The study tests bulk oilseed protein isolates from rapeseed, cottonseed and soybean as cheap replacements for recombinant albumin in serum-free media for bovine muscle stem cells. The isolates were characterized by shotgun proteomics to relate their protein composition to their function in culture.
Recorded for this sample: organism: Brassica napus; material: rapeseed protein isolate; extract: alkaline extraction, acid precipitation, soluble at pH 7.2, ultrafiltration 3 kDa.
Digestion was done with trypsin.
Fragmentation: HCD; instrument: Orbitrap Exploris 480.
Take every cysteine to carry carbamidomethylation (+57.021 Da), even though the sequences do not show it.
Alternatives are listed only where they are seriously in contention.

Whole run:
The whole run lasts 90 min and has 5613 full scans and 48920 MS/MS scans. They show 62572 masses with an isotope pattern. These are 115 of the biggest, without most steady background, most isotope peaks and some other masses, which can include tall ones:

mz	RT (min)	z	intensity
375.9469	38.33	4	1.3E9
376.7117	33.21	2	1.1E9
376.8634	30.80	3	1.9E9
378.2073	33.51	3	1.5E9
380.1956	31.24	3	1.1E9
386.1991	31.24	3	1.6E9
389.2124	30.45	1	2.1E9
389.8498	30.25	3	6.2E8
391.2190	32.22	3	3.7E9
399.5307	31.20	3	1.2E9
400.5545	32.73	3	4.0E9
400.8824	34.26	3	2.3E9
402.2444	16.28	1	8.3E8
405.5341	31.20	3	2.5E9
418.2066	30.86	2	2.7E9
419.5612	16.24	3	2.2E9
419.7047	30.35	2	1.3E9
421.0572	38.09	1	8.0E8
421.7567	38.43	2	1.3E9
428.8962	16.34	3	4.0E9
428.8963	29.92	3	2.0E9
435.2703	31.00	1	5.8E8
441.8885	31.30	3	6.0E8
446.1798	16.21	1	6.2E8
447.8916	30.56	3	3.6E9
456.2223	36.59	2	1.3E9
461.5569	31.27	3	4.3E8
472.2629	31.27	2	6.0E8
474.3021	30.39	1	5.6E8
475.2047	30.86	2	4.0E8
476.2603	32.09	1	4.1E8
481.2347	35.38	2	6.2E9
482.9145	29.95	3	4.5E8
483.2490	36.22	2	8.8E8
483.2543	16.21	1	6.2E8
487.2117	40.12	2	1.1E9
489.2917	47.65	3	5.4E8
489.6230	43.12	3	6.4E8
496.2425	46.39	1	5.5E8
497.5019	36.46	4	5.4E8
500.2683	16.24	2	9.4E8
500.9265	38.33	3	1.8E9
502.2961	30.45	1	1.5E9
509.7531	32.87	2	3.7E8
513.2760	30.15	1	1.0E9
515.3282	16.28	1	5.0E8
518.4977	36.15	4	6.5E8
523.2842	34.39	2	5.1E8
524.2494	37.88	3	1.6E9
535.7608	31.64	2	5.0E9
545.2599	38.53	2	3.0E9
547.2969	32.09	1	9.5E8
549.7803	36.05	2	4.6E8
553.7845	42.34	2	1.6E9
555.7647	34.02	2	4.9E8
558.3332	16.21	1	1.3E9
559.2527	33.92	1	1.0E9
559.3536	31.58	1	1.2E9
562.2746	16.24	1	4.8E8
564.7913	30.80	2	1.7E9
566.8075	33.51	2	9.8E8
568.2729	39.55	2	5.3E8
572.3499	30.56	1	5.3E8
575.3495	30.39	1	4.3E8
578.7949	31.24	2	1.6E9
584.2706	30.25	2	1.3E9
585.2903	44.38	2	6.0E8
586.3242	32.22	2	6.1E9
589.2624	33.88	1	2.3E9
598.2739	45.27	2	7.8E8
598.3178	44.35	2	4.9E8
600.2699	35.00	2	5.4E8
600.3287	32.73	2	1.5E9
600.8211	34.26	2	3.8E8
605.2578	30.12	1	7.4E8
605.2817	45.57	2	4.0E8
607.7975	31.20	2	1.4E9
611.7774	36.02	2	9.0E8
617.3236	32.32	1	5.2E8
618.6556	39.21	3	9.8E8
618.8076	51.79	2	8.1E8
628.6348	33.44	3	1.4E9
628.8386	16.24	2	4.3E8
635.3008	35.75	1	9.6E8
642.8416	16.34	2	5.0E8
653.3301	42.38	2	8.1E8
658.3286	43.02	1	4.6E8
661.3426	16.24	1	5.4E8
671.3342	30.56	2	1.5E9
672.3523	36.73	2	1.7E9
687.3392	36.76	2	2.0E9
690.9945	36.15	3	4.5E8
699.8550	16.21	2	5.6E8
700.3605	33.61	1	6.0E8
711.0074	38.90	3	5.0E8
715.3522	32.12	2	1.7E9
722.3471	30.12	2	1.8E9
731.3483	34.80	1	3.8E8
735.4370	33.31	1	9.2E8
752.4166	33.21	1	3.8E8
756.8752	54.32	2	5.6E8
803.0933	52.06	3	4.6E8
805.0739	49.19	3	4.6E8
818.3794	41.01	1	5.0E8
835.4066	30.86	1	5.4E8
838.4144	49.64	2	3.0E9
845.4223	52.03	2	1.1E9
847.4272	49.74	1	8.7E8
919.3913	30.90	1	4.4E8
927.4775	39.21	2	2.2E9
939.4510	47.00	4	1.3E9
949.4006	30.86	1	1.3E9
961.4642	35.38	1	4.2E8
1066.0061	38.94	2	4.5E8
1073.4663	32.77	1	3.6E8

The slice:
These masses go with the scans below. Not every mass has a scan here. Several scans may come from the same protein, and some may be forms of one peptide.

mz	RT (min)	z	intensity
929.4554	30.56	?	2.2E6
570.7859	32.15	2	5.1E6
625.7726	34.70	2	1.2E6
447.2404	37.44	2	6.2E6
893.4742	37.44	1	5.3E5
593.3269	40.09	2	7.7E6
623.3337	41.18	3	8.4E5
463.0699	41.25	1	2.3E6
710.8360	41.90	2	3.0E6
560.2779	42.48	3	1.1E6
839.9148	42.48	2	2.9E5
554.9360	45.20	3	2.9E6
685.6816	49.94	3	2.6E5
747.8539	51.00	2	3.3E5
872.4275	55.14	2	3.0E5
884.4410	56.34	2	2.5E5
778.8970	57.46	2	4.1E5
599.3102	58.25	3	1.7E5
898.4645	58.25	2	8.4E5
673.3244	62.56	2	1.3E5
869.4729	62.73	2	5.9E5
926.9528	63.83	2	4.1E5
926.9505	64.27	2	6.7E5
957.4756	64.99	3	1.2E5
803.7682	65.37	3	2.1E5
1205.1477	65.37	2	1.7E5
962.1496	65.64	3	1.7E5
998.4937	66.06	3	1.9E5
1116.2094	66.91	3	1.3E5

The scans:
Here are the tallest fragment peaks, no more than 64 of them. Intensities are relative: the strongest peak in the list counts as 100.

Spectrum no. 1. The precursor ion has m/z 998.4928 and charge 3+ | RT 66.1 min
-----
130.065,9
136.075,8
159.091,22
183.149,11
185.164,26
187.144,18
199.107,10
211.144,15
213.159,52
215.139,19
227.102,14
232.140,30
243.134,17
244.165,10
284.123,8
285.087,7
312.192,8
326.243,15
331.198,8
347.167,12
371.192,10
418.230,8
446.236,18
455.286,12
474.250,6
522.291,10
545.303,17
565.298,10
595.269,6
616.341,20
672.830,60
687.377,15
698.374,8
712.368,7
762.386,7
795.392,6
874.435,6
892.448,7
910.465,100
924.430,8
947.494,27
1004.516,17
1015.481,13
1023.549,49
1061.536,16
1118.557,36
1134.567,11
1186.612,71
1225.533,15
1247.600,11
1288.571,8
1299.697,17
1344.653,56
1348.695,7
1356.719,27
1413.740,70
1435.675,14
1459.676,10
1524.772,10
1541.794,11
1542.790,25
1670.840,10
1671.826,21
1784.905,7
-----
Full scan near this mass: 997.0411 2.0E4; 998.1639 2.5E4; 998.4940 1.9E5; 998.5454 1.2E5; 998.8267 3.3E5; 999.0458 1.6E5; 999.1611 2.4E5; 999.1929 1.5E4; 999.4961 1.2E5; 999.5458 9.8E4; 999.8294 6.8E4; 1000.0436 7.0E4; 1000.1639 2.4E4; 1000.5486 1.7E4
Interpreted peaks: 232.140 is y2 +GR; 347.167 is y3 +D; 446.236 is y4 +V; 545.303 is y5 +V; 616.341 is y6 +A; 687.377 is y7 +A; 947.494 is y9 +PY; 474.250 is y9++; 1004.516 is y10 +G; 1061.536 is y11 +G; 1118.557 is y12 +G; 1247.600 is y13 +E; 1344.653 is y14 +P; 672.830 is y14++; 1459.676 is y15 +D; 215.139 is b2 +TI; 312.192 is b3 +P; 1348.695 is b13; 187.144 is a2; 284.123 is int(GPE); 371.192 is int(VVDG); 522.291 is int(PLPVD); 595.269 is int(PVDGPE); 136.075 is immonium Y; 159.091 is immonium W
Sequence: TIPLPVDGPESIEWDPEGGGPYAAVVDGR - 99%
Source protein: hypothetical protein (DARMORV10_A07P23210.1, A0A816YVB2) (or a close relative)

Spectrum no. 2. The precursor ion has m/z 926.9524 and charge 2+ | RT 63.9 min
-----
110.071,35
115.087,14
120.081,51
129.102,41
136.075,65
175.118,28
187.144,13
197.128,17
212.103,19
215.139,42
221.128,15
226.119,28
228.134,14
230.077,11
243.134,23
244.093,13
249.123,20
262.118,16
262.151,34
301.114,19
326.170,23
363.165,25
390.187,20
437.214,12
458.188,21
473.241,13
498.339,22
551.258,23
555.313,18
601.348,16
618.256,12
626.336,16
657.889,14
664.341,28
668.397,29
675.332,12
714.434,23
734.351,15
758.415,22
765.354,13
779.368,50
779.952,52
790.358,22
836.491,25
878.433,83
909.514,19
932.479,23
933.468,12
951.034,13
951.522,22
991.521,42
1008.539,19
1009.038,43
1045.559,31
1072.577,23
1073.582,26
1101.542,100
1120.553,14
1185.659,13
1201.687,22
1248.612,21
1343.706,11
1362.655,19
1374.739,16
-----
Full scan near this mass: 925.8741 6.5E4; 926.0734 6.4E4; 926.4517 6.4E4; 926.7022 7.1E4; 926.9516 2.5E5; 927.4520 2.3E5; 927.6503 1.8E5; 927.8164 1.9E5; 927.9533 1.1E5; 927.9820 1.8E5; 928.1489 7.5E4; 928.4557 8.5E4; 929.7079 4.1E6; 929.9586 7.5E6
Interpreted peaks: 675.332 is y6; 790.358 is y7 +D; 1101.542 is y10 +PTI; 1248.612 is y11 +F; 1362.655 is y12 +N; 243.134 is b2 +EI; 244.093 is y2-H2O; 301.114 is y3-H2O; 326.170 is b3-H2O; 473.241 is b4-H2O; 734.351 is b6-H2O; 215.139 is a2; 363.165 is int(TFN); 555.313 is int(PTIDK); 668.397 is int(PTIDKL); 120.081 is immonium F
Sequence: EITFNFPTIDKLDGQD - 90%
Source protein: Ribulose bisphosphate carboxylase large chain (DARMORV10_C02P43510.1, A0A816KH38)

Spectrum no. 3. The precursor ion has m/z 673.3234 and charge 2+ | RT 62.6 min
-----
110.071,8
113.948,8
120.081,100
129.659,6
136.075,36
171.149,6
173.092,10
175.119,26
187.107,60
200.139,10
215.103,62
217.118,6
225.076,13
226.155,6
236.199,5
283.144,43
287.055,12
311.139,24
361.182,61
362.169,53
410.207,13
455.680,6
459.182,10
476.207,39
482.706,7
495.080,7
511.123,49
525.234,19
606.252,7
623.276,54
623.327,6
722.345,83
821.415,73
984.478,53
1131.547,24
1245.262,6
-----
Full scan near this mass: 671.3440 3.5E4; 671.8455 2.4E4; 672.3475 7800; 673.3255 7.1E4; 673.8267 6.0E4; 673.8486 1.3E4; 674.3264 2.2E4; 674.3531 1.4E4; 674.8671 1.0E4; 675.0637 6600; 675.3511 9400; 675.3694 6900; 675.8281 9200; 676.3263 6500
Interpreted peaks: 175.119 is y1 +R; 361.182 is y3 +GE; 476.207 is y4 +N[+0.9840]; 623.276 is y5 +F; 722.345 is y6 +V; 821.415 is y7 +V; 984.478 is y8 +Y; 1131.547 is y9 +F; 215.103 is b2 +DV; 362.169 is b3 +F; 525.234 is b4 +Y; 459.182 is y4-NH3; 606.252 is y5-NH3; 187.107 is a2; 283.144 is int(FY-CO); 311.139 is int(FY); 410.207 is int(VFY); 120.081 is immonium F; 136.075 is immonium Y
Sequence: DVFYVVFN[+0.9840]GER - 99%
Source protein: hypothetical protein (DARMORV10_A07P23210.1, A0A816YVB2)

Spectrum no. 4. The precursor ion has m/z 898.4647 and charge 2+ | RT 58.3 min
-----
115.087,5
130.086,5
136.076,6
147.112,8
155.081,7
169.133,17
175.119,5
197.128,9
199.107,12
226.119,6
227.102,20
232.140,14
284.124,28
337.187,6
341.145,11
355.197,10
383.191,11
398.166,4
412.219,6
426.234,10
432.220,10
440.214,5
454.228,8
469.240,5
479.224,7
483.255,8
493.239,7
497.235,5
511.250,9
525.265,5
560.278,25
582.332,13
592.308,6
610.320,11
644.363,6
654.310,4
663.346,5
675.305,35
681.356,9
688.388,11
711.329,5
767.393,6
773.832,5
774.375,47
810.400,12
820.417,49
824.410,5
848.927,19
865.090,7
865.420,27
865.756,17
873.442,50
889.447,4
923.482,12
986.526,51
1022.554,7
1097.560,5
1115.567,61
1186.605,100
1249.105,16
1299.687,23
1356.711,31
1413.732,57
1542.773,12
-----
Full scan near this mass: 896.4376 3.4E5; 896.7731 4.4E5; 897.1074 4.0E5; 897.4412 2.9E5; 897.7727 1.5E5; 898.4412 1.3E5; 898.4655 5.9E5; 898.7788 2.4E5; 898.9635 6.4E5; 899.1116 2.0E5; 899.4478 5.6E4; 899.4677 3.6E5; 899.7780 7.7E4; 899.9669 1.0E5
Interpreted peaks: 175.119 is y1 +R; 232.140 is y2 +G; 432.220 is y4 +AE; 560.278 is y5 +Q; 675.305 is y6 +D; 774.375 is y7 +V; 873.442 is y8 +V; 986.526 is y9 +L; 1115.567 is y10 +E; 1186.605 is y11 +A; 1299.687 is y12 +L; 1356.711 is y13 +G; 1413.732 is y14 +G; 1542.773 is y15 +E; 820.417 is y16++ +P; 848.927 is y17++ +G; 383.191 is b4; 440.214 is b5 +G; 497.235 is b6 +G; 610.320 is b7 +L; 681.356 is b8 +A; 810.400 is b9 +E; 923.482 is b10 +L; 1022.554 is b11 +V; 1097.560 is y10-H2O; 479.224 is b6-H2O; 592.308 is b7-H2O; 663.346 is b8-H2O; 355.197 is a4; 412.219 is a5; 469.240 is a6; 155.081 is int(GP); 199.107 is int(PE-CO); 227.102 is int(PE); 284.124 is int(GPE); 341.145 is int(GPEG); 454.228 is int(PEGGL); 525.265 is int(PEGGLA)
Sequence: VGPEGGLAELVVDQAEGR - 99%
Source protein: hypothetical protein (DARMORV10_A07P23210.1, A0A816YVB2)

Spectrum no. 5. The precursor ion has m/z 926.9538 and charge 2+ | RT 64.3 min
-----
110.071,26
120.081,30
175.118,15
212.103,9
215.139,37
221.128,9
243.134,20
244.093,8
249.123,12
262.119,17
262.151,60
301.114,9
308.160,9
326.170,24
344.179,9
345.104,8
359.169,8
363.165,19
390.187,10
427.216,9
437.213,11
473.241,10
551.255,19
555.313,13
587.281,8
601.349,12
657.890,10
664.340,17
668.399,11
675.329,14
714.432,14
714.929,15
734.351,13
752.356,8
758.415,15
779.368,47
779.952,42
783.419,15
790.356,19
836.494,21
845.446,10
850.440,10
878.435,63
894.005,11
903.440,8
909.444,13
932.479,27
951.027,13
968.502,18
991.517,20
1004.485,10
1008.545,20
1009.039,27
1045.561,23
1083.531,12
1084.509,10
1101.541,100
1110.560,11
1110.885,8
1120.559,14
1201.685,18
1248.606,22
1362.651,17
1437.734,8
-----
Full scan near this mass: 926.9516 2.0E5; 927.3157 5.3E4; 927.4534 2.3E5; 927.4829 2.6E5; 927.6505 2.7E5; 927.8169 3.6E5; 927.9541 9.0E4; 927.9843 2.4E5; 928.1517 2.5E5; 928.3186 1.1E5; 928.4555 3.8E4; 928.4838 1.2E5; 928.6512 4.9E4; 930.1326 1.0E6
Same precursor as scan 2 and at about the same time. Shared peaks include scan 2's b2, y6, y7, y10, y11 and y12.
Interpreted peaks: 675.329 is y6; 790.356 is y7 +D; 903.440 is y8 +I; 1004.485 is y9 +T; 1101.541 is y10 +P; 1248.606 is y11 +F; 1362.651 is y12 +N; 243.134 is b2 +EI; 344.179 is b3 +T; 752.356 is b6 +FNF; 244.093 is y2-H2O; 301.114 is y3-H2O; 1083.531 is y10-H2O; 1084.509 is y10-NH3; 326.170 is b3-H2O; 473.241 is b4-H2O; 587.281 is b5-H2O; 734.351 is b6-H2O; 215.139 is a2; 359.169 is int(NFP); 363.165 is int(TFN); 427.216 is int(PTID); 555.313 is int(PTIDK); 668.399 is int(PTIDKL); 120.081 is immonium F
Sequence: EITFNFPTIDKLDGQD - 99%
Source protein: Ribulose bisphosphate carboxylase large chain (DARMORV10_C02P43510.1, A0A816KH38)

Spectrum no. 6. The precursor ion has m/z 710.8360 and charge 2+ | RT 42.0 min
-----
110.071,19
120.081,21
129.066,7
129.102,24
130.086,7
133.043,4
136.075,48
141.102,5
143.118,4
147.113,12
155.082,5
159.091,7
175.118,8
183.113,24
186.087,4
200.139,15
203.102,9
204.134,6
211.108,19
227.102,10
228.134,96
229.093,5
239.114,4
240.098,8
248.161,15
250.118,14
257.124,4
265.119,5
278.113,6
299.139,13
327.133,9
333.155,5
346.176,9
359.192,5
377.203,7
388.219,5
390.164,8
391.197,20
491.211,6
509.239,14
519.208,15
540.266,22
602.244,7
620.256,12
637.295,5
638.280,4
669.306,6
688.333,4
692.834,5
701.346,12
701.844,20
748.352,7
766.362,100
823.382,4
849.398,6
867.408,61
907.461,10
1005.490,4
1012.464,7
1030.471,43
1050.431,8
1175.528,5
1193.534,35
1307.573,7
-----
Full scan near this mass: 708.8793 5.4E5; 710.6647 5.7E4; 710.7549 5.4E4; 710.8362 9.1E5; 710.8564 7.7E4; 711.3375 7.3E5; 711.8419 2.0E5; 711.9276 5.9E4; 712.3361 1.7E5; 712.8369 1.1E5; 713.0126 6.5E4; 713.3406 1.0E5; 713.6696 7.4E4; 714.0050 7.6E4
Interpreted peaks: 147.113 is y1 +K; 248.161 is y2 +T; 377.203 is y3 +E; 540.266 is y4 +Y; 669.306 is y5 +E; 766.362 is y6 +P; 867.408 is y7 +T; 1030.471 is y8 +Y; 1193.534 is y9 +Y; 1307.573 is y10 +N; 228.134 is b2 +LN; 391.197 is b3 +Y; 129.102 is y1-H2O; 130.086 is y1-NH3; 359.192 is y3-H2O; 748.352 is y6-H2O; 849.398 is y7-H2O; 1012.464 is y8-H2O; 1175.528 is y9-H2O; 211.108 is b2-NH3; 637.295 is b5-H2O; 638.280 is b5-NH3; 200.139 is a2; 227.102 is int(PE); 250.118 is int(NY-CO); 265.119 is int(YT); 278.113 is int(NY); 299.139 is int(YY-CO); 327.133 is int(YY); 390.164 is int(PEY); 491.211 is int(YTPE); 519.208 is int(PEYE); 620.256 is int(PEYET); 136.075 is immonium Y
Sequence: LNYYTPEYETK - 99%
Source protein: Ribulose bisphosphate carboxylase large chain (DARMORV10_C02P43510.1, A0A816KH38)

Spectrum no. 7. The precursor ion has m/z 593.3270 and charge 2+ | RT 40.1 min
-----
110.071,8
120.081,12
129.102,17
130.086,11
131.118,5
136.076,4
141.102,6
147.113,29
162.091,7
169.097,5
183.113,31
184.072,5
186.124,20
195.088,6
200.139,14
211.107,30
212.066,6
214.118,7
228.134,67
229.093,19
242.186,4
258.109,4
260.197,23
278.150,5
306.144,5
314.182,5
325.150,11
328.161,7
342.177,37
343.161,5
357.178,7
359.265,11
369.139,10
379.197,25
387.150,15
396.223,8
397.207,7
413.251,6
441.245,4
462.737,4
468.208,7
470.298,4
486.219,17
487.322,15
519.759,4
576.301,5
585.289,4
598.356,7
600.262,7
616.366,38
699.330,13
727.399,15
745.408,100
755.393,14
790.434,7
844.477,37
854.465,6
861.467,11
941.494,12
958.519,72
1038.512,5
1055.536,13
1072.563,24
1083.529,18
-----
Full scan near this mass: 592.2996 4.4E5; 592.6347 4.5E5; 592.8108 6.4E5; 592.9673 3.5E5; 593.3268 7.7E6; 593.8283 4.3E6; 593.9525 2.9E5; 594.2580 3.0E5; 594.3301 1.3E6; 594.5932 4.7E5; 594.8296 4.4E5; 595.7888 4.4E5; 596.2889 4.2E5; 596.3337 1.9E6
Interpreted peaks: 147.113 is y1 +K; 260.197 is y2 +L; 359.265 is y3 +V; 487.322 is y4 +Q; 616.366 is y5 +E; 745.408 is y6 +E; 844.477 is y7 +V; 958.519 is y8 +N; 1072.563 is y9 +N; 228.134 is b2 +LN; 342.177 is b3 +N; 441.245 is b4 +V; 699.330 is b6 +EE; 129.102 is y1-H2O; 130.086 is y1-NH3; 242.186 is y2-H2O; 470.298 is y4-NH3; 598.356 is y5-H2O; 727.399 is y6-H2O; 941.494 is y8-NH3; 1055.536 is y9-NH3; 211.107 is b2-NH3; 325.150 is b3-NH3; 200.139 is a2; 314.182 is a3; 413.251 is a4; 186.124 is int(NV-CO); 214.118 is int(NV); 229.093 is int(NN); 258.109 is int(EQ); 328.161 is int(NNV); 343.161 is int(NVE); 357.178 is int(EQV); 369.139 is int(EEQ-H2O); 387.150 is int(EEQ); 486.219 is int(VEEQ)
Sequence: LNNVEEQVLK - 99%
Source protein: Tr-type G domain-containing protein (HID58_031152, A0ABQ8CI30)

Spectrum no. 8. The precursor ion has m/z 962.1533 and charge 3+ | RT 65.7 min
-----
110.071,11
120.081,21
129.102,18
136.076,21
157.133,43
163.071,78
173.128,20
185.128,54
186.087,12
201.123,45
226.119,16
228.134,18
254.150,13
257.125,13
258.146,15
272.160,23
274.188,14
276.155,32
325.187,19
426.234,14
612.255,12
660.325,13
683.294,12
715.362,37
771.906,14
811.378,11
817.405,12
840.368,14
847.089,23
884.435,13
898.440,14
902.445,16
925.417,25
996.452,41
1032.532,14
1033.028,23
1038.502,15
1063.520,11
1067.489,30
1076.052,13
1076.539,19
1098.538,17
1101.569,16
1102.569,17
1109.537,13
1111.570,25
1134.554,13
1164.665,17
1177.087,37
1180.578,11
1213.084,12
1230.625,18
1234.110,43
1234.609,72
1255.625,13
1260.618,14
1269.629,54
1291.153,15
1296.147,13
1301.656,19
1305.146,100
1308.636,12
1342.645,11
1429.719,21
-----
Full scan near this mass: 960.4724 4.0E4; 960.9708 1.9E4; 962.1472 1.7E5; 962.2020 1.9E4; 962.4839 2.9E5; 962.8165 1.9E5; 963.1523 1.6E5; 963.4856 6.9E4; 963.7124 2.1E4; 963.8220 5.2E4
Interpreted peaks: 163.071 is y2 +SG; 276.155 is y3 +L; 1342.645 is y14; 185.128 is b2 +LA; 272.160 is b3 +S; 660.325 is b7; 902.445 is b9 +LE; 1101.569 is b11 +KA; 1230.625 is b12 +E; 1301.656 is b13 +A; 1429.719 is b14 +Q; 715.362 is b14++; 771.906 is b15++ +I; 1032.532 is b20++; 1076.052 is b21++ +S; 1111.570 is b22++ +A; 1177.087 is b23++ +M; 1234.110 is b24++ +N; 1269.629 is b25++ +A; 1305.146 is b26++ +A; 258.146 is y3-H2O; 254.150 is b3-H2O; 325.187 is b4-H2O; 426.234 is b5-H2O; 884.435 is b9-H2O; 1102.569 is b22-H2O++; 1260.618 is b25-H2O++; 1296.147 is b26-H2O++; 157.133 is a2; 173.128 is int(LS-CO); 186.087 is int(NA); 201.123 is int(LS); 257.125 is int(NAA); 110.071 is immonium H; 1033.028 is b20++ 13C; 1234.609 is b24++ 13C
Sequence: LASATTDLEKAEAQIGVEVHSAMNAALSG - 99%
Source protein: ATP synthase subunit delta', mitochondrial (BnaA02g24900D, A0A078HHI2)

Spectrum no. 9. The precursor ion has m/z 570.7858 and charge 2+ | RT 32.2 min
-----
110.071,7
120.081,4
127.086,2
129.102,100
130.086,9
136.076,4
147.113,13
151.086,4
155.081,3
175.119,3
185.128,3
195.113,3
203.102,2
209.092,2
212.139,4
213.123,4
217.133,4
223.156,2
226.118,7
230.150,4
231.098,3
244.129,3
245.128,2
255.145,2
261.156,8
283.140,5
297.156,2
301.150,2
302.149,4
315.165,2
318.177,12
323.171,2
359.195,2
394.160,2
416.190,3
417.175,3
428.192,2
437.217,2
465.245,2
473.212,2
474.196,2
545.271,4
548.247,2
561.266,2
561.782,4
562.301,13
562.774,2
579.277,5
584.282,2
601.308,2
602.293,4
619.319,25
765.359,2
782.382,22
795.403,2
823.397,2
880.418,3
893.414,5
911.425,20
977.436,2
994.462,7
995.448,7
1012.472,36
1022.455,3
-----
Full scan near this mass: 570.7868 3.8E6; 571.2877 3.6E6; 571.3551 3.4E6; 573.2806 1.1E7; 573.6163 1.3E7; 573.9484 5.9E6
Interpreted peaks: 147.113 is y1 +K; 261.156 is y2 +N; 318.177 is y3 +G; 584.282 is y5 +EH; 1012.472 is y10; 823.397 is b8; 880.418 is b9 +G; 994.462 is b10 +N; 129.102 is y1-H2O; 130.086 is y1-NH3; 244.129 is y2-NH3; 301.150 is y3-NH3; 995.448 is y10-NH3; 226.118 is b3-NH3; 977.436 is b10-NH3; 795.403 is a8; 561.782 is prec-H2O++; 297.156 is int(NLS-H2O); 315.165 is int(NLS); 110.071 is immonium H
Sequence: KGGNLSEHGNK - 50%; else another sequence or form - 50%
Source protein: BnaA04g15670D protein (BnaA04g15670D, A0A078GYM0), if the peptide is right

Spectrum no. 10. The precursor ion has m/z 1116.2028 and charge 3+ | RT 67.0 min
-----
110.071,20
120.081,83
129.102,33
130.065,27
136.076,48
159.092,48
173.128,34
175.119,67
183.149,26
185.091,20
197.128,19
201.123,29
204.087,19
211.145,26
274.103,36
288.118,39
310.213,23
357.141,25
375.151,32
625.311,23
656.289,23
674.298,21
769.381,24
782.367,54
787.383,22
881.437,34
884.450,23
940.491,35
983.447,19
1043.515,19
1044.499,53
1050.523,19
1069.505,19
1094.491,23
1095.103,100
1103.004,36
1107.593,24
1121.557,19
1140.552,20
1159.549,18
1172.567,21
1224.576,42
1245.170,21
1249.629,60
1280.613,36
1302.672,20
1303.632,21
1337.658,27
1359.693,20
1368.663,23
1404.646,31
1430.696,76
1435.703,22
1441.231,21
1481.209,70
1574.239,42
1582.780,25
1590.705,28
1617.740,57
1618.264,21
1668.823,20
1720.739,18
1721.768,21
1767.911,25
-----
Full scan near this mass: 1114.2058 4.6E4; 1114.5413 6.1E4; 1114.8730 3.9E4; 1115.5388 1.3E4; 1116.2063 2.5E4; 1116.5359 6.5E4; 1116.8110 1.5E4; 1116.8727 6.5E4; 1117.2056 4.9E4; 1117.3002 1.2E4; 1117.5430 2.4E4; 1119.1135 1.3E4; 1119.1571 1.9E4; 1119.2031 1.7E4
Interpreted peaks: 175.119 is y1 +R; 782.367 is y6; 881.437 is y7 +V; 1044.499 is y8 +Y; 1172.567 is y9 +Q; 1404.646 is y11 +TM; 1590.705 is y13 +GE; 1103.004 is y18++; 1159.549 is y19++ +I; 1280.613 is y21++ +LE; 201.123 is b2 +IS; 674.298 is b7; 787.383 is b8 +I; 1094.491 is y18-NH3++; 656.289 is b7-H2O; 1224.576 is b22-H2O++; 173.128 is a2; 274.103 is int(SGE); 288.118 is int(GET); 375.151 is int(SGET); 136.076 is immonium Y
Sequence: ISGETGEILEILEDKEGETMQYVSEVYER - 90%
Source protein: hypothetical protein (DARMORV10_A07P23210.1, A0A816YVB2)

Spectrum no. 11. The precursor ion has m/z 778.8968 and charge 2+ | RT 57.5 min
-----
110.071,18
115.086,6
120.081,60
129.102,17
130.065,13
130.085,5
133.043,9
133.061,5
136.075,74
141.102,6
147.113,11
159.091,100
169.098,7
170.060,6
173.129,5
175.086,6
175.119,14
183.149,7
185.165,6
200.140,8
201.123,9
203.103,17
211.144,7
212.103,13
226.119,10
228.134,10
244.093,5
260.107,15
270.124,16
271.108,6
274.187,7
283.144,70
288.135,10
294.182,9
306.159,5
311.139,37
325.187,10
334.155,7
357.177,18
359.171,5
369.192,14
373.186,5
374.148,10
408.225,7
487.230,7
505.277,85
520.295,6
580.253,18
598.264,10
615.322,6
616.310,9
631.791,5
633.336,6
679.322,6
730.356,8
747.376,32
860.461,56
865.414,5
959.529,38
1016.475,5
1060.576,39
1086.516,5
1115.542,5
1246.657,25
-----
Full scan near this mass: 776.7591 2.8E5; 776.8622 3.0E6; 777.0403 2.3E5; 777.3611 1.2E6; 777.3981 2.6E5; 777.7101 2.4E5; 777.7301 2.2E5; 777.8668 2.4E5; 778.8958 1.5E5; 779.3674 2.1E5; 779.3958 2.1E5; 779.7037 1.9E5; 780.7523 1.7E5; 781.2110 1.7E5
Interpreted peaks: 147.113 is y1 +K; 294.182 is y2 +F; 408.225 is y3 +N; 505.277 is y4 +P; 633.336 is y5 +Q; 747.376 is y6 +N; 860.461 is y7 +I; 959.529 is y8 +V; 1060.576 is y9 +T; 1246.657 is y10 +W; 311.139 is b2 +YF; 598.264 is b4 +WT; 129.102 is y1-H2O; 130.085 is y1-NH3; 616.310 is y5-NH3; 730.356 is y6-NH3; 615.322 is y10-NH3++; 580.253 is b4-H2O; 679.322 is b5-H2O; 283.144 is a2; 173.129 is int(TV-CO); 200.140 is int(IN-CO); 201.123 is int(TV); 212.103 is int(PN); 226.119 is int(QP); 228.134 is int(IN); 270.124 is int(WT-H2O); 288.135 is int(WT); 306.159 is int(FW-CO); 334.155 is int(FW); 359.171 is int(PNF); 487.230 is int(QPNF); 120.081 is immonium F; 136.075 is immonium Y; 159.091 is immonium W
Sequence: YFWTVINQPNFK - 99%
Source protein: Uncharacterized protein (HID58_083732, A0ABQ7YEF7)

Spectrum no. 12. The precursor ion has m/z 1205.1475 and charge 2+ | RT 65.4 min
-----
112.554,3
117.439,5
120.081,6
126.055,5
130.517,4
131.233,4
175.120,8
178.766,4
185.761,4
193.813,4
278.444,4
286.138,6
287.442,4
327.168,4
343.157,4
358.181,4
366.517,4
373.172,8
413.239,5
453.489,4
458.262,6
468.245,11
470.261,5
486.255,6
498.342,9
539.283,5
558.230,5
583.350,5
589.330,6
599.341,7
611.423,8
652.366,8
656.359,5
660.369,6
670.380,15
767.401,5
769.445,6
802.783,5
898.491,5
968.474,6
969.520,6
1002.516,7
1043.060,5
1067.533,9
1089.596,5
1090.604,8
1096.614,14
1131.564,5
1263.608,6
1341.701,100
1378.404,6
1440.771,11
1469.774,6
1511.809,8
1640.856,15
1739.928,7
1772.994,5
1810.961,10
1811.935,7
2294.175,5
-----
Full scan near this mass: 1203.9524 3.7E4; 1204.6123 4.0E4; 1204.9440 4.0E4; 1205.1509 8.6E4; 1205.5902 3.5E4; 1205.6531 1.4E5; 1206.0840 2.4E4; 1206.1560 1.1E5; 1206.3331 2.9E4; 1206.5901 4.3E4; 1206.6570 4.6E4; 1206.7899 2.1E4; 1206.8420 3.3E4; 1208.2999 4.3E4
Interpreted peaks: 589.330 is y5; 660.369 is y6 +A; 1002.516 is y9 +NID; 1131.564 is y10 +E; 1341.701 is y12 +PL; 1440.771 is y13 +V; 1511.809 is y14 +A; 1640.856 is y15 +E; 1739.928 is y16 +V; 1810.961 is y17 +A; 373.172 is b4; 486.255 is b5 +I; 599.341 is b6 +I; 670.380 is b7 +A; 769.445 is b8 +V; 898.491 is b9 +E; 969.520 is b10 +A; 468.245 is b5-H2O; 652.366 is b7-H2O; 458.262 is a5; 286.138 is int(VAD); 413.239 is int(ADII); 470.261 is int(LENI)
Sequence: SVADIIAVEAVPLENIDASQVQK - 99%
Source protein: ATP synthase subunit delta', mitochondrial (BnaA02g24900D, A0A078HHI2)

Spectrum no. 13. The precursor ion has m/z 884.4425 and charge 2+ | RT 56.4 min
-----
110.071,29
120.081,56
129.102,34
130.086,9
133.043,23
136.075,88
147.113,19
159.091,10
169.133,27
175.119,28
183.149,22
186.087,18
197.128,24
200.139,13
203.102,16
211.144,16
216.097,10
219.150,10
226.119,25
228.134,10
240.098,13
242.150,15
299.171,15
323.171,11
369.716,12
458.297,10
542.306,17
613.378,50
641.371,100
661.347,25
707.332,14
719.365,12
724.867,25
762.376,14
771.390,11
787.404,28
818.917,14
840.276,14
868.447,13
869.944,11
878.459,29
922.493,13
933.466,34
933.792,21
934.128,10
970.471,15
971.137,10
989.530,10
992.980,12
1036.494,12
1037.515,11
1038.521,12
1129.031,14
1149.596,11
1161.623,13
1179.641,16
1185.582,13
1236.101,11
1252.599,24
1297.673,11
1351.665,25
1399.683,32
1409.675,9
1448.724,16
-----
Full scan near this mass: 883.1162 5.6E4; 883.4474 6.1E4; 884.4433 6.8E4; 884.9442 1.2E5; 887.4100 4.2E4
Interpreted peaks: 147.113 is y1 +K; 922.493 is y8; 1037.515 is y9 +D; 1252.599 is y11 +NT; 1351.665 is y12 +V; 1448.724 is y13 +P; 724.867 is y13++; 130.086 is y1-NH3; 129.102 is a2; 136.075 is immonium Y; 1038.521 is y9 13C
Sequence: VGYPVNTDALDALYEK - 90%
Source protein: Dihydrolipoamide acetyltransferase component of pyruvate dehydrogenase complex (DARMORV10_A09P25070.1, A0A816P0B4)

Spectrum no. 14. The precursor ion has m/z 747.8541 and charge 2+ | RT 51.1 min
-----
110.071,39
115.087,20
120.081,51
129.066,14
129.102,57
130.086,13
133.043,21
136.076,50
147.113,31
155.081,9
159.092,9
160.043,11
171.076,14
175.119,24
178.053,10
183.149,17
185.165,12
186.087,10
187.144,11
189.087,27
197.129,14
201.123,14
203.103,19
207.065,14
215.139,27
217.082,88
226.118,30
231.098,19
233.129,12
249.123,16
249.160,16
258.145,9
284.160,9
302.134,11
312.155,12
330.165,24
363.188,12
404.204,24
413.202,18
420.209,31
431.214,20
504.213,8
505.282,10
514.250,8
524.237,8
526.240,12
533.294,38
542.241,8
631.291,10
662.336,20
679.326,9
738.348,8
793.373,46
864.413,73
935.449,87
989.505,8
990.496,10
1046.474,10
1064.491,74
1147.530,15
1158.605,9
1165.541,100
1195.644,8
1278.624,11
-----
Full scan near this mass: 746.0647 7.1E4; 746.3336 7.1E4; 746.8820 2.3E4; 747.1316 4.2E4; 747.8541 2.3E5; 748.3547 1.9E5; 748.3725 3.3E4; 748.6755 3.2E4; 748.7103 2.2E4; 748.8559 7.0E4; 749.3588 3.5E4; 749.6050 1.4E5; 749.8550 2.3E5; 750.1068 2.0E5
Interpreted peaks: 147.113 is y1 +K; 363.188 is y3 +SE; 420.209 is y4 +G; 533.294 is y5 +L; 662.336 is y6 +E; 793.373 is y7 +M; 864.413 is y8 +A; 935.449 is y9 +A; 1064.491 is y10 +E; 1165.541 is y11 +T; 1278.624 is y12 +I; 217.082 is b2 +TD; 330.165 is b3 +I; 431.214 is b4 +T; 631.291 is b6 +EA; 129.102 is y1-H2O; 130.086 is y1-NH3; 258.145 is y2-H2O; 1046.474 is y10-H2O; 524.237 is y10-NH3++; 1147.530 is y11-H2O; 312.155 is b3-H2O; 413.202 is b4-H2O; 542.241 is b5-H2O; 189.087 is a2; 187.144 is int(IT-CO); 197.129 is int(IT-H2O); 203.103 is int(TE-CO); 215.139 is int(IT); 231.098 is int(TE); 302.134 is int(TEA)
Sequence: TDITEAAMELGSEK - 99%
Source protein: BnaA09g41710D protein (BnaA09g41710D, A0A078HBD2)

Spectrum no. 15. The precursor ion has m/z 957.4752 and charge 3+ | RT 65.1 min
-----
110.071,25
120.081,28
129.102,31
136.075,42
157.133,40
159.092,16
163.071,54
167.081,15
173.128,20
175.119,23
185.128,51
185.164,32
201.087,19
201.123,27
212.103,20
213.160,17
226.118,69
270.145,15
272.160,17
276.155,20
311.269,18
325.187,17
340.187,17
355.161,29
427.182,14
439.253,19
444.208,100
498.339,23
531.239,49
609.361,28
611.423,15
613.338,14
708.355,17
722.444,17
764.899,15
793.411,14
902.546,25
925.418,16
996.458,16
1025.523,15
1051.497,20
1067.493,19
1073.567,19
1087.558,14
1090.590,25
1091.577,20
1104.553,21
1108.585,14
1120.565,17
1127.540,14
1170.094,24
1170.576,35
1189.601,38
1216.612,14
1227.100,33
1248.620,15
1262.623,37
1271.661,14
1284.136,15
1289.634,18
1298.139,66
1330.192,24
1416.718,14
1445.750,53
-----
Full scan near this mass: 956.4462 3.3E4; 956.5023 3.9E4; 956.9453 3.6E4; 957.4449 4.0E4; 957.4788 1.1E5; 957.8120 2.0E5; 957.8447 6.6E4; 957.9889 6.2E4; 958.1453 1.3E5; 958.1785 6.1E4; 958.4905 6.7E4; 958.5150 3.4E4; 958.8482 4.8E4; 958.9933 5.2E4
Interpreted peaks: 163.071 is y2 +SG; 276.155 is y3 +L; 1170.576 is y23++; 185.128 is b2 +LA; 272.160 is b3 +S; 1087.558 is b11; 1216.612 is b12 +E; 708.355 is b14++ +AQ; 764.899 is b15++ +I; 793.411 is b16++ +G; 1025.523 is b20++; 1104.553 is b22++ +SA; 1170.094 is b23++ +M; 1227.100 is b24++ +N; 1262.623 is b25++ +A; 1298.139 is b26++ +A; 325.187 is b4-H2O; 1289.634 is b26-NH3++; 157.133 is a2; 110.071 is immonium H
Sequence: LASASTDLEKAEAQIGVEVHSAMNAALSG - 99%
Source protein: a variant or close relative of ATP synthase subunit delta', mitochondrial (BnaA02g24900D, A0A078HHI2)

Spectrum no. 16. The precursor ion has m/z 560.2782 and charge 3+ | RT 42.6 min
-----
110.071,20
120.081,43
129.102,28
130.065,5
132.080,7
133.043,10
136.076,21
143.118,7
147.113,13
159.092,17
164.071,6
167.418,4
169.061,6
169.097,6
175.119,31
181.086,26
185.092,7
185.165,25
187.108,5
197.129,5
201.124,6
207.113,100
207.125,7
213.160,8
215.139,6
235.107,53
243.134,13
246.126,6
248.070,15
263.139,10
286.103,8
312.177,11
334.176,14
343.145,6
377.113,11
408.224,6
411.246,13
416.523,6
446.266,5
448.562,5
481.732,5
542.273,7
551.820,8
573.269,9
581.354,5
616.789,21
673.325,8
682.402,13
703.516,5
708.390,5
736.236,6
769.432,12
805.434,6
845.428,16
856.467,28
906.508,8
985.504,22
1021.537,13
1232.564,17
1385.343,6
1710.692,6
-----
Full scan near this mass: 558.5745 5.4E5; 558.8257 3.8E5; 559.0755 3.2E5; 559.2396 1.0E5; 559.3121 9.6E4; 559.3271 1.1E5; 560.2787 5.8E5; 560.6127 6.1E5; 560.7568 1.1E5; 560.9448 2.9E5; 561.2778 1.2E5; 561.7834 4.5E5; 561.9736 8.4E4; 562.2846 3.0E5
Interpreted peaks: 175.119 is y1 +R; 312.177 is y2 +H; 411.246 is y3 +V; 581.354 is y5 +GL; 682.402 is y6 +T; 769.432 is y7 +S; 856.467 is y8 +S; 985.504 is y9 +E; 573.269 is y10++ +C; 1232.564 is y11 +S; 616.789 is y11++; 673.325 is y12++ +I; 235.107 is b2 +SF; 334.176 is b3 +V; 207.113 is a2; 185.165 is int(VI-CO); 201.124 is int(IS); 213.160 is int(VI); 248.070 is int(SC); 377.113 is int(SCE); 110.071 is immonium H; 120.081 is immonium F; 133.043 is immonium C(cam)
Sequence: SFVISCESSTGLVHR - 99%
Source protein: hypothetical protein (DARMORV10_A07P23210.1, A0A816YVB2)

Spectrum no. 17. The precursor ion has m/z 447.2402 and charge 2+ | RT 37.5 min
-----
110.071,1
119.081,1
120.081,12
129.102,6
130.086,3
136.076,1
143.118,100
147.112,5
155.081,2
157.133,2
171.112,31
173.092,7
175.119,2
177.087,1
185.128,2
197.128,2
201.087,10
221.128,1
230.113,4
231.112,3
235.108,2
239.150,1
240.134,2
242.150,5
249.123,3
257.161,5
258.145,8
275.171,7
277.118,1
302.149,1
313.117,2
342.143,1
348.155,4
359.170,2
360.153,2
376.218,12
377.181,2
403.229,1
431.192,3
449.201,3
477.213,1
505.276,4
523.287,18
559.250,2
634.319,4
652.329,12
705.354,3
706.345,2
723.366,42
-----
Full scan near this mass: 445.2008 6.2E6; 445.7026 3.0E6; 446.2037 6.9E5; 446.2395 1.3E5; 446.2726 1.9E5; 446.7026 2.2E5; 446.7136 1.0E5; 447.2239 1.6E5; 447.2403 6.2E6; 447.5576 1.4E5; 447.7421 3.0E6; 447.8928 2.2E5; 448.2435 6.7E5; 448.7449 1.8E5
Interpreted peaks: 147.112 is y1 +K; 275.171 is y2 +Q; 376.218 is y3 +T; 523.287 is y4 +F; 652.329 is y5 +E; 723.366 is y6 +A; 171.112 is b2 +GL; 242.150 is b3 +A; 129.102 is y1-H2O; 130.086 is y1-NH3; 257.161 is y2-H2O; 258.145 is y2-NH3; 505.276 is y4-H2O; 634.319 is y5-H2O; 705.354 is y6-H2O; 706.345 is y6-NH3; 143.118 is a2; 157.133 is int(LA-CO); 173.092 is int(AE-CO); 185.128 is int(LA); 201.087 is int(AE); 221.128 is int(FT-CO); 230.113 is int(TQ); 231.112 is int(FT-H2O); 249.123 is int(FT); 277.118 is int(EF); 348.155 is int(AEF); 359.170 is int(FTQ-H2O); 377.181 is int(FTQ); 449.201 is int(AEFT); 120.081 is immonium F
Sequence: GLAEFTQK - 99%
Source protein: ATP synthase subunit delta', mitochondrial (BnaA02g24900D, A0A078HHI2)

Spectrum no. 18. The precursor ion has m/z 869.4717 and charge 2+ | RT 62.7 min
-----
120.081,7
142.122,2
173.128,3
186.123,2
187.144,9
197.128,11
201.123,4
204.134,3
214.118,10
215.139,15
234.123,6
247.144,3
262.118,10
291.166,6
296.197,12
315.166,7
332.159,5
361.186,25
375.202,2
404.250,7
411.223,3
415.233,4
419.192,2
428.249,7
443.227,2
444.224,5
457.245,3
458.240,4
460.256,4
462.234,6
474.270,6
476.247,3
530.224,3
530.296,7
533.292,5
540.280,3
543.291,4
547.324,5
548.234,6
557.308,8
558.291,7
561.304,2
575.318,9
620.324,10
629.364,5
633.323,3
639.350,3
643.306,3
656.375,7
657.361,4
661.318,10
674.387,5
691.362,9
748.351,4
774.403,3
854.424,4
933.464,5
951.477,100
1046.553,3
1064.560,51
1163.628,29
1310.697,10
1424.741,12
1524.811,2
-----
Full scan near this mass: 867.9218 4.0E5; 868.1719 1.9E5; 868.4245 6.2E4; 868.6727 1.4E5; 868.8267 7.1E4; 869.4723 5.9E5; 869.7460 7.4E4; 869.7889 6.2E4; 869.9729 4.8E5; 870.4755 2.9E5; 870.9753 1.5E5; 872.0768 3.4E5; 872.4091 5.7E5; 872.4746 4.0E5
Interpreted peaks: 204.134 is y2 +GK; 291.166 is y3 +S; 404.250 is y4 +L; 533.292 is y5 +E; 620.324 is y6 +S; 691.362 is y7 +A; 854.424 is y8 +Y; 951.477 is y9 +P; 476.247 is y9++; 1064.560 is y10 +L; 1163.628 is y11 +V; 1310.697 is y12 +F; 1424.741 is y13 +N; 215.139 is b2 +LT; 428.249 is b4 +VN; 575.318 is b5 +F; 674.387 is b6 +V; 186.123 is y2-H2O; 933.464 is y9-H2O; 1046.553 is y10-H2O; 197.128 is b2-H2O; 296.197 is b3-H2O; 411.223 is b4-NH3; 557.308 is b5-H2O; 558.291 is b5-NH3; 656.375 is b6-H2O; 657.361 is b6-NH3; 187.144 is a2; 547.324 is a5; 173.128 is int(TV-CO); 201.123 is int(TV); 214.118 is int(VN); 234.123 is int(NF-CO); 247.144 is int(FV); 262.118 is int(NF); 315.166 is int(TVN); 332.159 is int(PYA); 361.186 is int(VNF); 419.192 is int(PYAS); 460.256 is int(VNFV); 462.234 is int(TVNF); 474.270 is int(NFVL); 548.234 is int(PYASE); 661.318 is int(PYASEL); 120.081 is immonium F
Sequence: LTVNFVLPYASELSGK - 99%
Source protein: ATP synthase subunit delta', mitochondrial (BnaA02g24900D, A0A078HHI2)

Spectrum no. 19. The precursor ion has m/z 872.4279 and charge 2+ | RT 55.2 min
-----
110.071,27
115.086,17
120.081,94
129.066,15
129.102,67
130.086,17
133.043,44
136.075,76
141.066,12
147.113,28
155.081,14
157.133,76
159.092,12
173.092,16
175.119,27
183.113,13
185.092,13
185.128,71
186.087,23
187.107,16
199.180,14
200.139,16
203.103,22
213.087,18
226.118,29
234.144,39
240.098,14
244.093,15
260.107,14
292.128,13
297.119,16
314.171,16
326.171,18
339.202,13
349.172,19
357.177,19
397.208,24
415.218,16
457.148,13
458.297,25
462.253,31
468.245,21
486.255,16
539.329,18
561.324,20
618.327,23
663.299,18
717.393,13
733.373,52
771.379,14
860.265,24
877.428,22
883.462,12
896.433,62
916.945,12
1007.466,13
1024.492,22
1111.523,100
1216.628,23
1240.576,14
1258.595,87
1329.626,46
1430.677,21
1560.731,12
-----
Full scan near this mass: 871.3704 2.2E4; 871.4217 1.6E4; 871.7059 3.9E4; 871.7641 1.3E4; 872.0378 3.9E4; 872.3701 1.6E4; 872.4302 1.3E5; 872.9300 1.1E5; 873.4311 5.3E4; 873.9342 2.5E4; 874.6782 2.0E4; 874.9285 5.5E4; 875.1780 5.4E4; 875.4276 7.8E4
Interpreted peaks: 147.113 is y1 +K; 234.144 is y2 +S; 349.172 is y3 +D; 462.253 is y4 +L; 561.324 is y5 +V; 733.373 is y7 +GD; 896.433 is y8 +Y; 1024.492 is y9 +Q; 1111.523 is y10 +S; 1258.595 is y11 +F; 1329.626 is y12 +A; 1430.677 is y13 +T; 185.128 is b2 +AL; 314.171 is b3 +E; 415.218 is b4 +T; 486.255 is b5 +A; 129.102 is y1-H2O; 130.086 is y1-NH3; 1007.466 is y9-NH3; 1240.576 is y11-H2O; 397.208 is b4-H2O; 468.245 is b5-H2O; 157.133 is a2; 155.081 is int(TA-H2O); 173.092 is int(TA); 292.128 is int(QY); 120.081 is immonium F; 136.075 is immonium Y
Sequence: ALETAFSQYGDVLDSK - 99%
Source protein: RRM domain-containing protein (HID58_083090, A0ABQ7YCE9)

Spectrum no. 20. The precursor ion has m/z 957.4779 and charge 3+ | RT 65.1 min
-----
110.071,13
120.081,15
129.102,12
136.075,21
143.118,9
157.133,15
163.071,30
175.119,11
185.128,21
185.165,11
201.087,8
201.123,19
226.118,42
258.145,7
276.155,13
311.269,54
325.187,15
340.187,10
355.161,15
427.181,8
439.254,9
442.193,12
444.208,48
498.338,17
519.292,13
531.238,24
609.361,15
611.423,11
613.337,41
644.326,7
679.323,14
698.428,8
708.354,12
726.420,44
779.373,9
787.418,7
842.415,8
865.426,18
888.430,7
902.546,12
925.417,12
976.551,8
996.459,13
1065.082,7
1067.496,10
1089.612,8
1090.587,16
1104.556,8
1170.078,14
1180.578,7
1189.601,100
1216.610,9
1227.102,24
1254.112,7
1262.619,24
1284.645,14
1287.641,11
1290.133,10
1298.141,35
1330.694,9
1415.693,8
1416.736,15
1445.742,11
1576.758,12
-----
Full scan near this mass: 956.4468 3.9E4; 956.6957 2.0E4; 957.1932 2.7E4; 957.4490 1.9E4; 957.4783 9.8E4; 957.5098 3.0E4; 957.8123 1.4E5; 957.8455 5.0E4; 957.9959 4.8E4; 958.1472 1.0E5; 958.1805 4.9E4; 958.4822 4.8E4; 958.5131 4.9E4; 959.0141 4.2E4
The same precursor as scan 15 and at about the same time. Recurring here: scan 15's b14++, b22++, b23++, b24++, b25++, b26++, y2 and y3.
Interpreted peaks: 163.071 is y2 +SG; 276.155 is y3 +L; 185.128 is b2 +LA; 888.430 is b9; 1216.610 is b12 +KAE; 1287.641 is b13 +A; 644.326 is b13++; 1415.693 is b14 +Q; 708.354 is b14++; 1104.556 is b22++; 1170.078 is b23++ +M; 1227.102 is b24++ +N; 1262.619 is b25++ +A; 1298.141 is b26++ +A; 258.145 is y3-H2O; 325.187 is b4-H2O; 1254.112 is b25-NH3++; 157.133 is a2; 110.071 is immonium H
Sequence: LASASTDLEKAEAQIGVEVHSAMNAALSG - 90%
Source protein: a variant or close relative of ATP synthase subunit delta', mitochondrial (BnaA02g24900D, A0A078HHI2)

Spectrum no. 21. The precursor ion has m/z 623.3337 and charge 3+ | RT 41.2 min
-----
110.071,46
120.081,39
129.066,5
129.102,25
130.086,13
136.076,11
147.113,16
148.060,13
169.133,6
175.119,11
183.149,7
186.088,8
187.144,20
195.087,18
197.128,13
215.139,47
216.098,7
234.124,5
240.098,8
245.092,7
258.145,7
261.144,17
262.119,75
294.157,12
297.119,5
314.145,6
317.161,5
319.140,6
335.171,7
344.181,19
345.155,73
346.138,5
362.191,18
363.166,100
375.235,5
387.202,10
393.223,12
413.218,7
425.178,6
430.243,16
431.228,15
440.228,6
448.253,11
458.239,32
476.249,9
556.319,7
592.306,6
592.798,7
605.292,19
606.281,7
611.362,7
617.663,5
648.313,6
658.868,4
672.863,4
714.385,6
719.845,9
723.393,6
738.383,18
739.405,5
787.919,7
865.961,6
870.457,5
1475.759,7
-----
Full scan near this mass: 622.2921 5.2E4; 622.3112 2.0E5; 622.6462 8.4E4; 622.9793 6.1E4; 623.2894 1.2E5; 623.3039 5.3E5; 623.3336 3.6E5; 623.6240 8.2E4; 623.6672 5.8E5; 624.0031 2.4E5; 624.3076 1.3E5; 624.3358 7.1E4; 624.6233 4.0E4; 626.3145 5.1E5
Interpreted peaks: 147.113 is y1 +K; 1475.759 is y13; 738.383 is y13++; 787.919 is y14++ +V; 865.961 is y16++ +GV; 195.087 is b2 +HG; 294.157 is b3 +V; 393.223 is b4 +V; 672.863 is b13++; 723.393 is b14++ +T; 129.102 is y1-H2O; 130.086 is y1-NH3; 258.145 is y2-H2O; 714.385 is b14-H2O++; 617.663 is prec-NH3+++; 110.071 is immonium H; 120.081 is immonium F
Sequence: HGVVPTCGRPLGLTFEK - 90%
Source protein: hypothetical protein (DARMORV10_A07P23210.1, A0A816YVB2)

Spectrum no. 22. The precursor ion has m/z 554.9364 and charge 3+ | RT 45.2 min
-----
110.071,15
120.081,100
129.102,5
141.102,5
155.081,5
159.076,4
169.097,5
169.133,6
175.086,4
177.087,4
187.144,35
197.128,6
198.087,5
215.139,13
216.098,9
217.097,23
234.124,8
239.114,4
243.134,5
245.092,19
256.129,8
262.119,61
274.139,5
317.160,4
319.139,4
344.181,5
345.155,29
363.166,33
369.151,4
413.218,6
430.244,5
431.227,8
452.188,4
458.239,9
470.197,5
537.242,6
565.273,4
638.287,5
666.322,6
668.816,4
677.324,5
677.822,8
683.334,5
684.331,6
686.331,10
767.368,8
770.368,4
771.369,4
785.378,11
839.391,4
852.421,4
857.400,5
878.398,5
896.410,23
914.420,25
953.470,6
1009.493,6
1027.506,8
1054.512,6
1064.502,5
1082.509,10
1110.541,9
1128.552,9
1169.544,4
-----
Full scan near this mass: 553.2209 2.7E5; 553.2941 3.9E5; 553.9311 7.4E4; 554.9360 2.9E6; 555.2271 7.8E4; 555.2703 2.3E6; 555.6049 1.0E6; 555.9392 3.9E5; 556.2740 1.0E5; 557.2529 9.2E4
Interpreted peaks: nothing assigned
Sequence: not identified

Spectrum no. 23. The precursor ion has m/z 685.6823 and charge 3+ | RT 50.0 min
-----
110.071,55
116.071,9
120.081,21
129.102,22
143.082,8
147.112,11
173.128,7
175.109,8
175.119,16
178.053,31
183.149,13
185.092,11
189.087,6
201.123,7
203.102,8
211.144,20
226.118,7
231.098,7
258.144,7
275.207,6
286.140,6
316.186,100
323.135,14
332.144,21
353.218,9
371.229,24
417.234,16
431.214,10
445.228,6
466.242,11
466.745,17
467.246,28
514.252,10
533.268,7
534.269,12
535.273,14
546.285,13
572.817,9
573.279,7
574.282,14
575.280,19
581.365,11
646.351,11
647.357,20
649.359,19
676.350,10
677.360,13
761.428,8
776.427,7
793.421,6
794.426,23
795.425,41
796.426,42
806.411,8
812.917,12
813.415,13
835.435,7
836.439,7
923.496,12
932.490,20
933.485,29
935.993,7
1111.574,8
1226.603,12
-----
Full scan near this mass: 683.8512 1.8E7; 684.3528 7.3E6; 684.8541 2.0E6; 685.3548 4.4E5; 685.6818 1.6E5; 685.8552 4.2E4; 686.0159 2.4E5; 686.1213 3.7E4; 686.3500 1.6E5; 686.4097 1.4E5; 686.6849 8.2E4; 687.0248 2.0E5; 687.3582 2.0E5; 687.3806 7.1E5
Interpreted peaks: 147.112 is y1 +K; 275.207 is y2 +K; 677.360 is y5 +ESW; 776.427 is y6 +V; 923.496 is y7 +F; 1111.574 is y9 +ST; 1226.603 is y10 +D; 812.917 is y14++; 189.087 is b2 +ST; 431.214 is b4 +EL; 129.102 is y1-H2O; 120.081 is immonium F; 813.415 is y14++ 13C
Sequence: STELPSTIDSTFVESWKK - 90%
Source protein: a variant or close relative of ATP synthase subunit delta', mitochondrial (BnaA02g24900D, A0A078HHI2)

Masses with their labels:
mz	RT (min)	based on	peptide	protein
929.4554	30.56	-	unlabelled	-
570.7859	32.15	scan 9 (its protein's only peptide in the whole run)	KGGNLSEHGNK (uncertain)	BnaA04g15670D protein (A0A078GYM0), if the peptide is right (rests on one peptide)
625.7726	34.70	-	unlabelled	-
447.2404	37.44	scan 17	GLAEFTQK	ATP synthase subunit delta', mitochondrial (A0A078HHI2)
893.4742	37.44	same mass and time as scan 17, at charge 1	GLAEFTQK	ATP synthase subunit delta', mitochondrial (A0A078HHI2)
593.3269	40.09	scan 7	LNNVEEQVLK	Tr-type G domain-containing protein (A0ABQ8CI30)
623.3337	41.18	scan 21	HGVVPTCGRPLGLTFEK	hypothetical protein (A0A816YVB2)
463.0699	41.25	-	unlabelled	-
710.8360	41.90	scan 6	LNYYTPEYETK	Ribulose bisphosphate carboxylase large chain (A0A816KH38)
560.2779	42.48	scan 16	SFVISCESSTGLVHR	hypothetical protein (A0A816YVB2)
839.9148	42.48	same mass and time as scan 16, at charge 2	SFVISCESSTGLVHR	hypothetical protein (A0A816YVB2)
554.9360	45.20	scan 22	unlabelled	-
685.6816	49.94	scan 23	STELPSTIDSTFVESWKK	a variant or close relative of ATP synthase subunit delta', mitochondrial (A0A078HHI2)
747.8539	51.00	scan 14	TDITEAAMELGSEK	BnaA09g41710D protein (A0A078HBD2)
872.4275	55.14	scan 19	ALETAFSQYGDVLDSK	RRM domain-containing protein (A0ABQ7YCE9)
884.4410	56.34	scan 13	VGYPVNTDALDALYEK	Dihydrolipoamide acetyltransferase component of pyruvate dehydrogenase complex (A0A816P0B4)
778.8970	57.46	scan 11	YFWTVINQPNFK	Uncharacterized protein (A0ABQ7YEF7)
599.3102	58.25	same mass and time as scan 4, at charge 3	VGPEGGLAELVVDQAEGR	hypothetical protein (A0A816YVB2)
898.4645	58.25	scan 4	VGPEGGLAELVVDQAEGR	hypothetical protein (A0A816YVB2)
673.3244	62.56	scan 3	DVFYVVFN[+0.9840]GER	hypothetical protein (A0A816YVB2)
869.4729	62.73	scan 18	LTVNFVLPYASELSGK	ATP synthase subunit delta', mitochondrial (A0A078HHI2)
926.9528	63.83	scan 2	EITFNFPTIDKLDGQD	Ribulose bisphosphate carboxylase large chain (A0A816KH38)
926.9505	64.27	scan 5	EITFNFPTIDKLDGQD	Ribulose bisphosphate carboxylase large chain (A0A816KH38)
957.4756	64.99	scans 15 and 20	LASASTDLEKAEAQIGVEVHSAMNAALSG	a variant or close relative of ATP synthase subunit delta', mitochondrial (A0A078HHI2)
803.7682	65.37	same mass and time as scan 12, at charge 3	SVADIIAVEAVPLENIDASQVQK	ATP synthase subunit delta', mitochondrial (A0A078HHI2)
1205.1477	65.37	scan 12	SVADIIAVEAVPLENIDASQVQK	ATP synthase subunit delta', mitochondrial (A0A078HHI2)
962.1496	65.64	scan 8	LASATTDLEKAEAQIGVEVHSAMNAALSG	ATP synthase subunit delta', mitochondrial (A0A078HHI2)
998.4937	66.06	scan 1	TIPLPVDGPESIEWDPEGGGPYAAVVDGR	hypothetical protein (A0A816YVB2) (or a close relative)
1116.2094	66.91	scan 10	ISGETGEILEILEDKEGETMQYVSEVYER	hypothetical protein (A0A816YVB2)

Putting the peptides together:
- Scans 1, 3, 4, 10, 16 and 21: 6 peptides of hypothetical protein (DARMORV10_A07P23210.1, A0A816YVB2). These scans cover residues 46-74, 101-117, 134-151, 181-191, 225-239 and 321-349 of its 370 residues. 1 of the peptides could also come from a close relative.
- Scans 2, 5 and 6: 2 peptides of Ribulose bisphosphate carboxylase large chain (DARMORV10_C02P43510.1, A0A816KH38). These scans cover residues 29-39 and 471-486 of its 486 residues.
- Scans 8, 12, 15, 17, 18, 20 and 23: 6 peptides of ATP synthase subunit delta', mitochondrial (BnaA02g24900D, A0A078HHI2) or of its close relatives.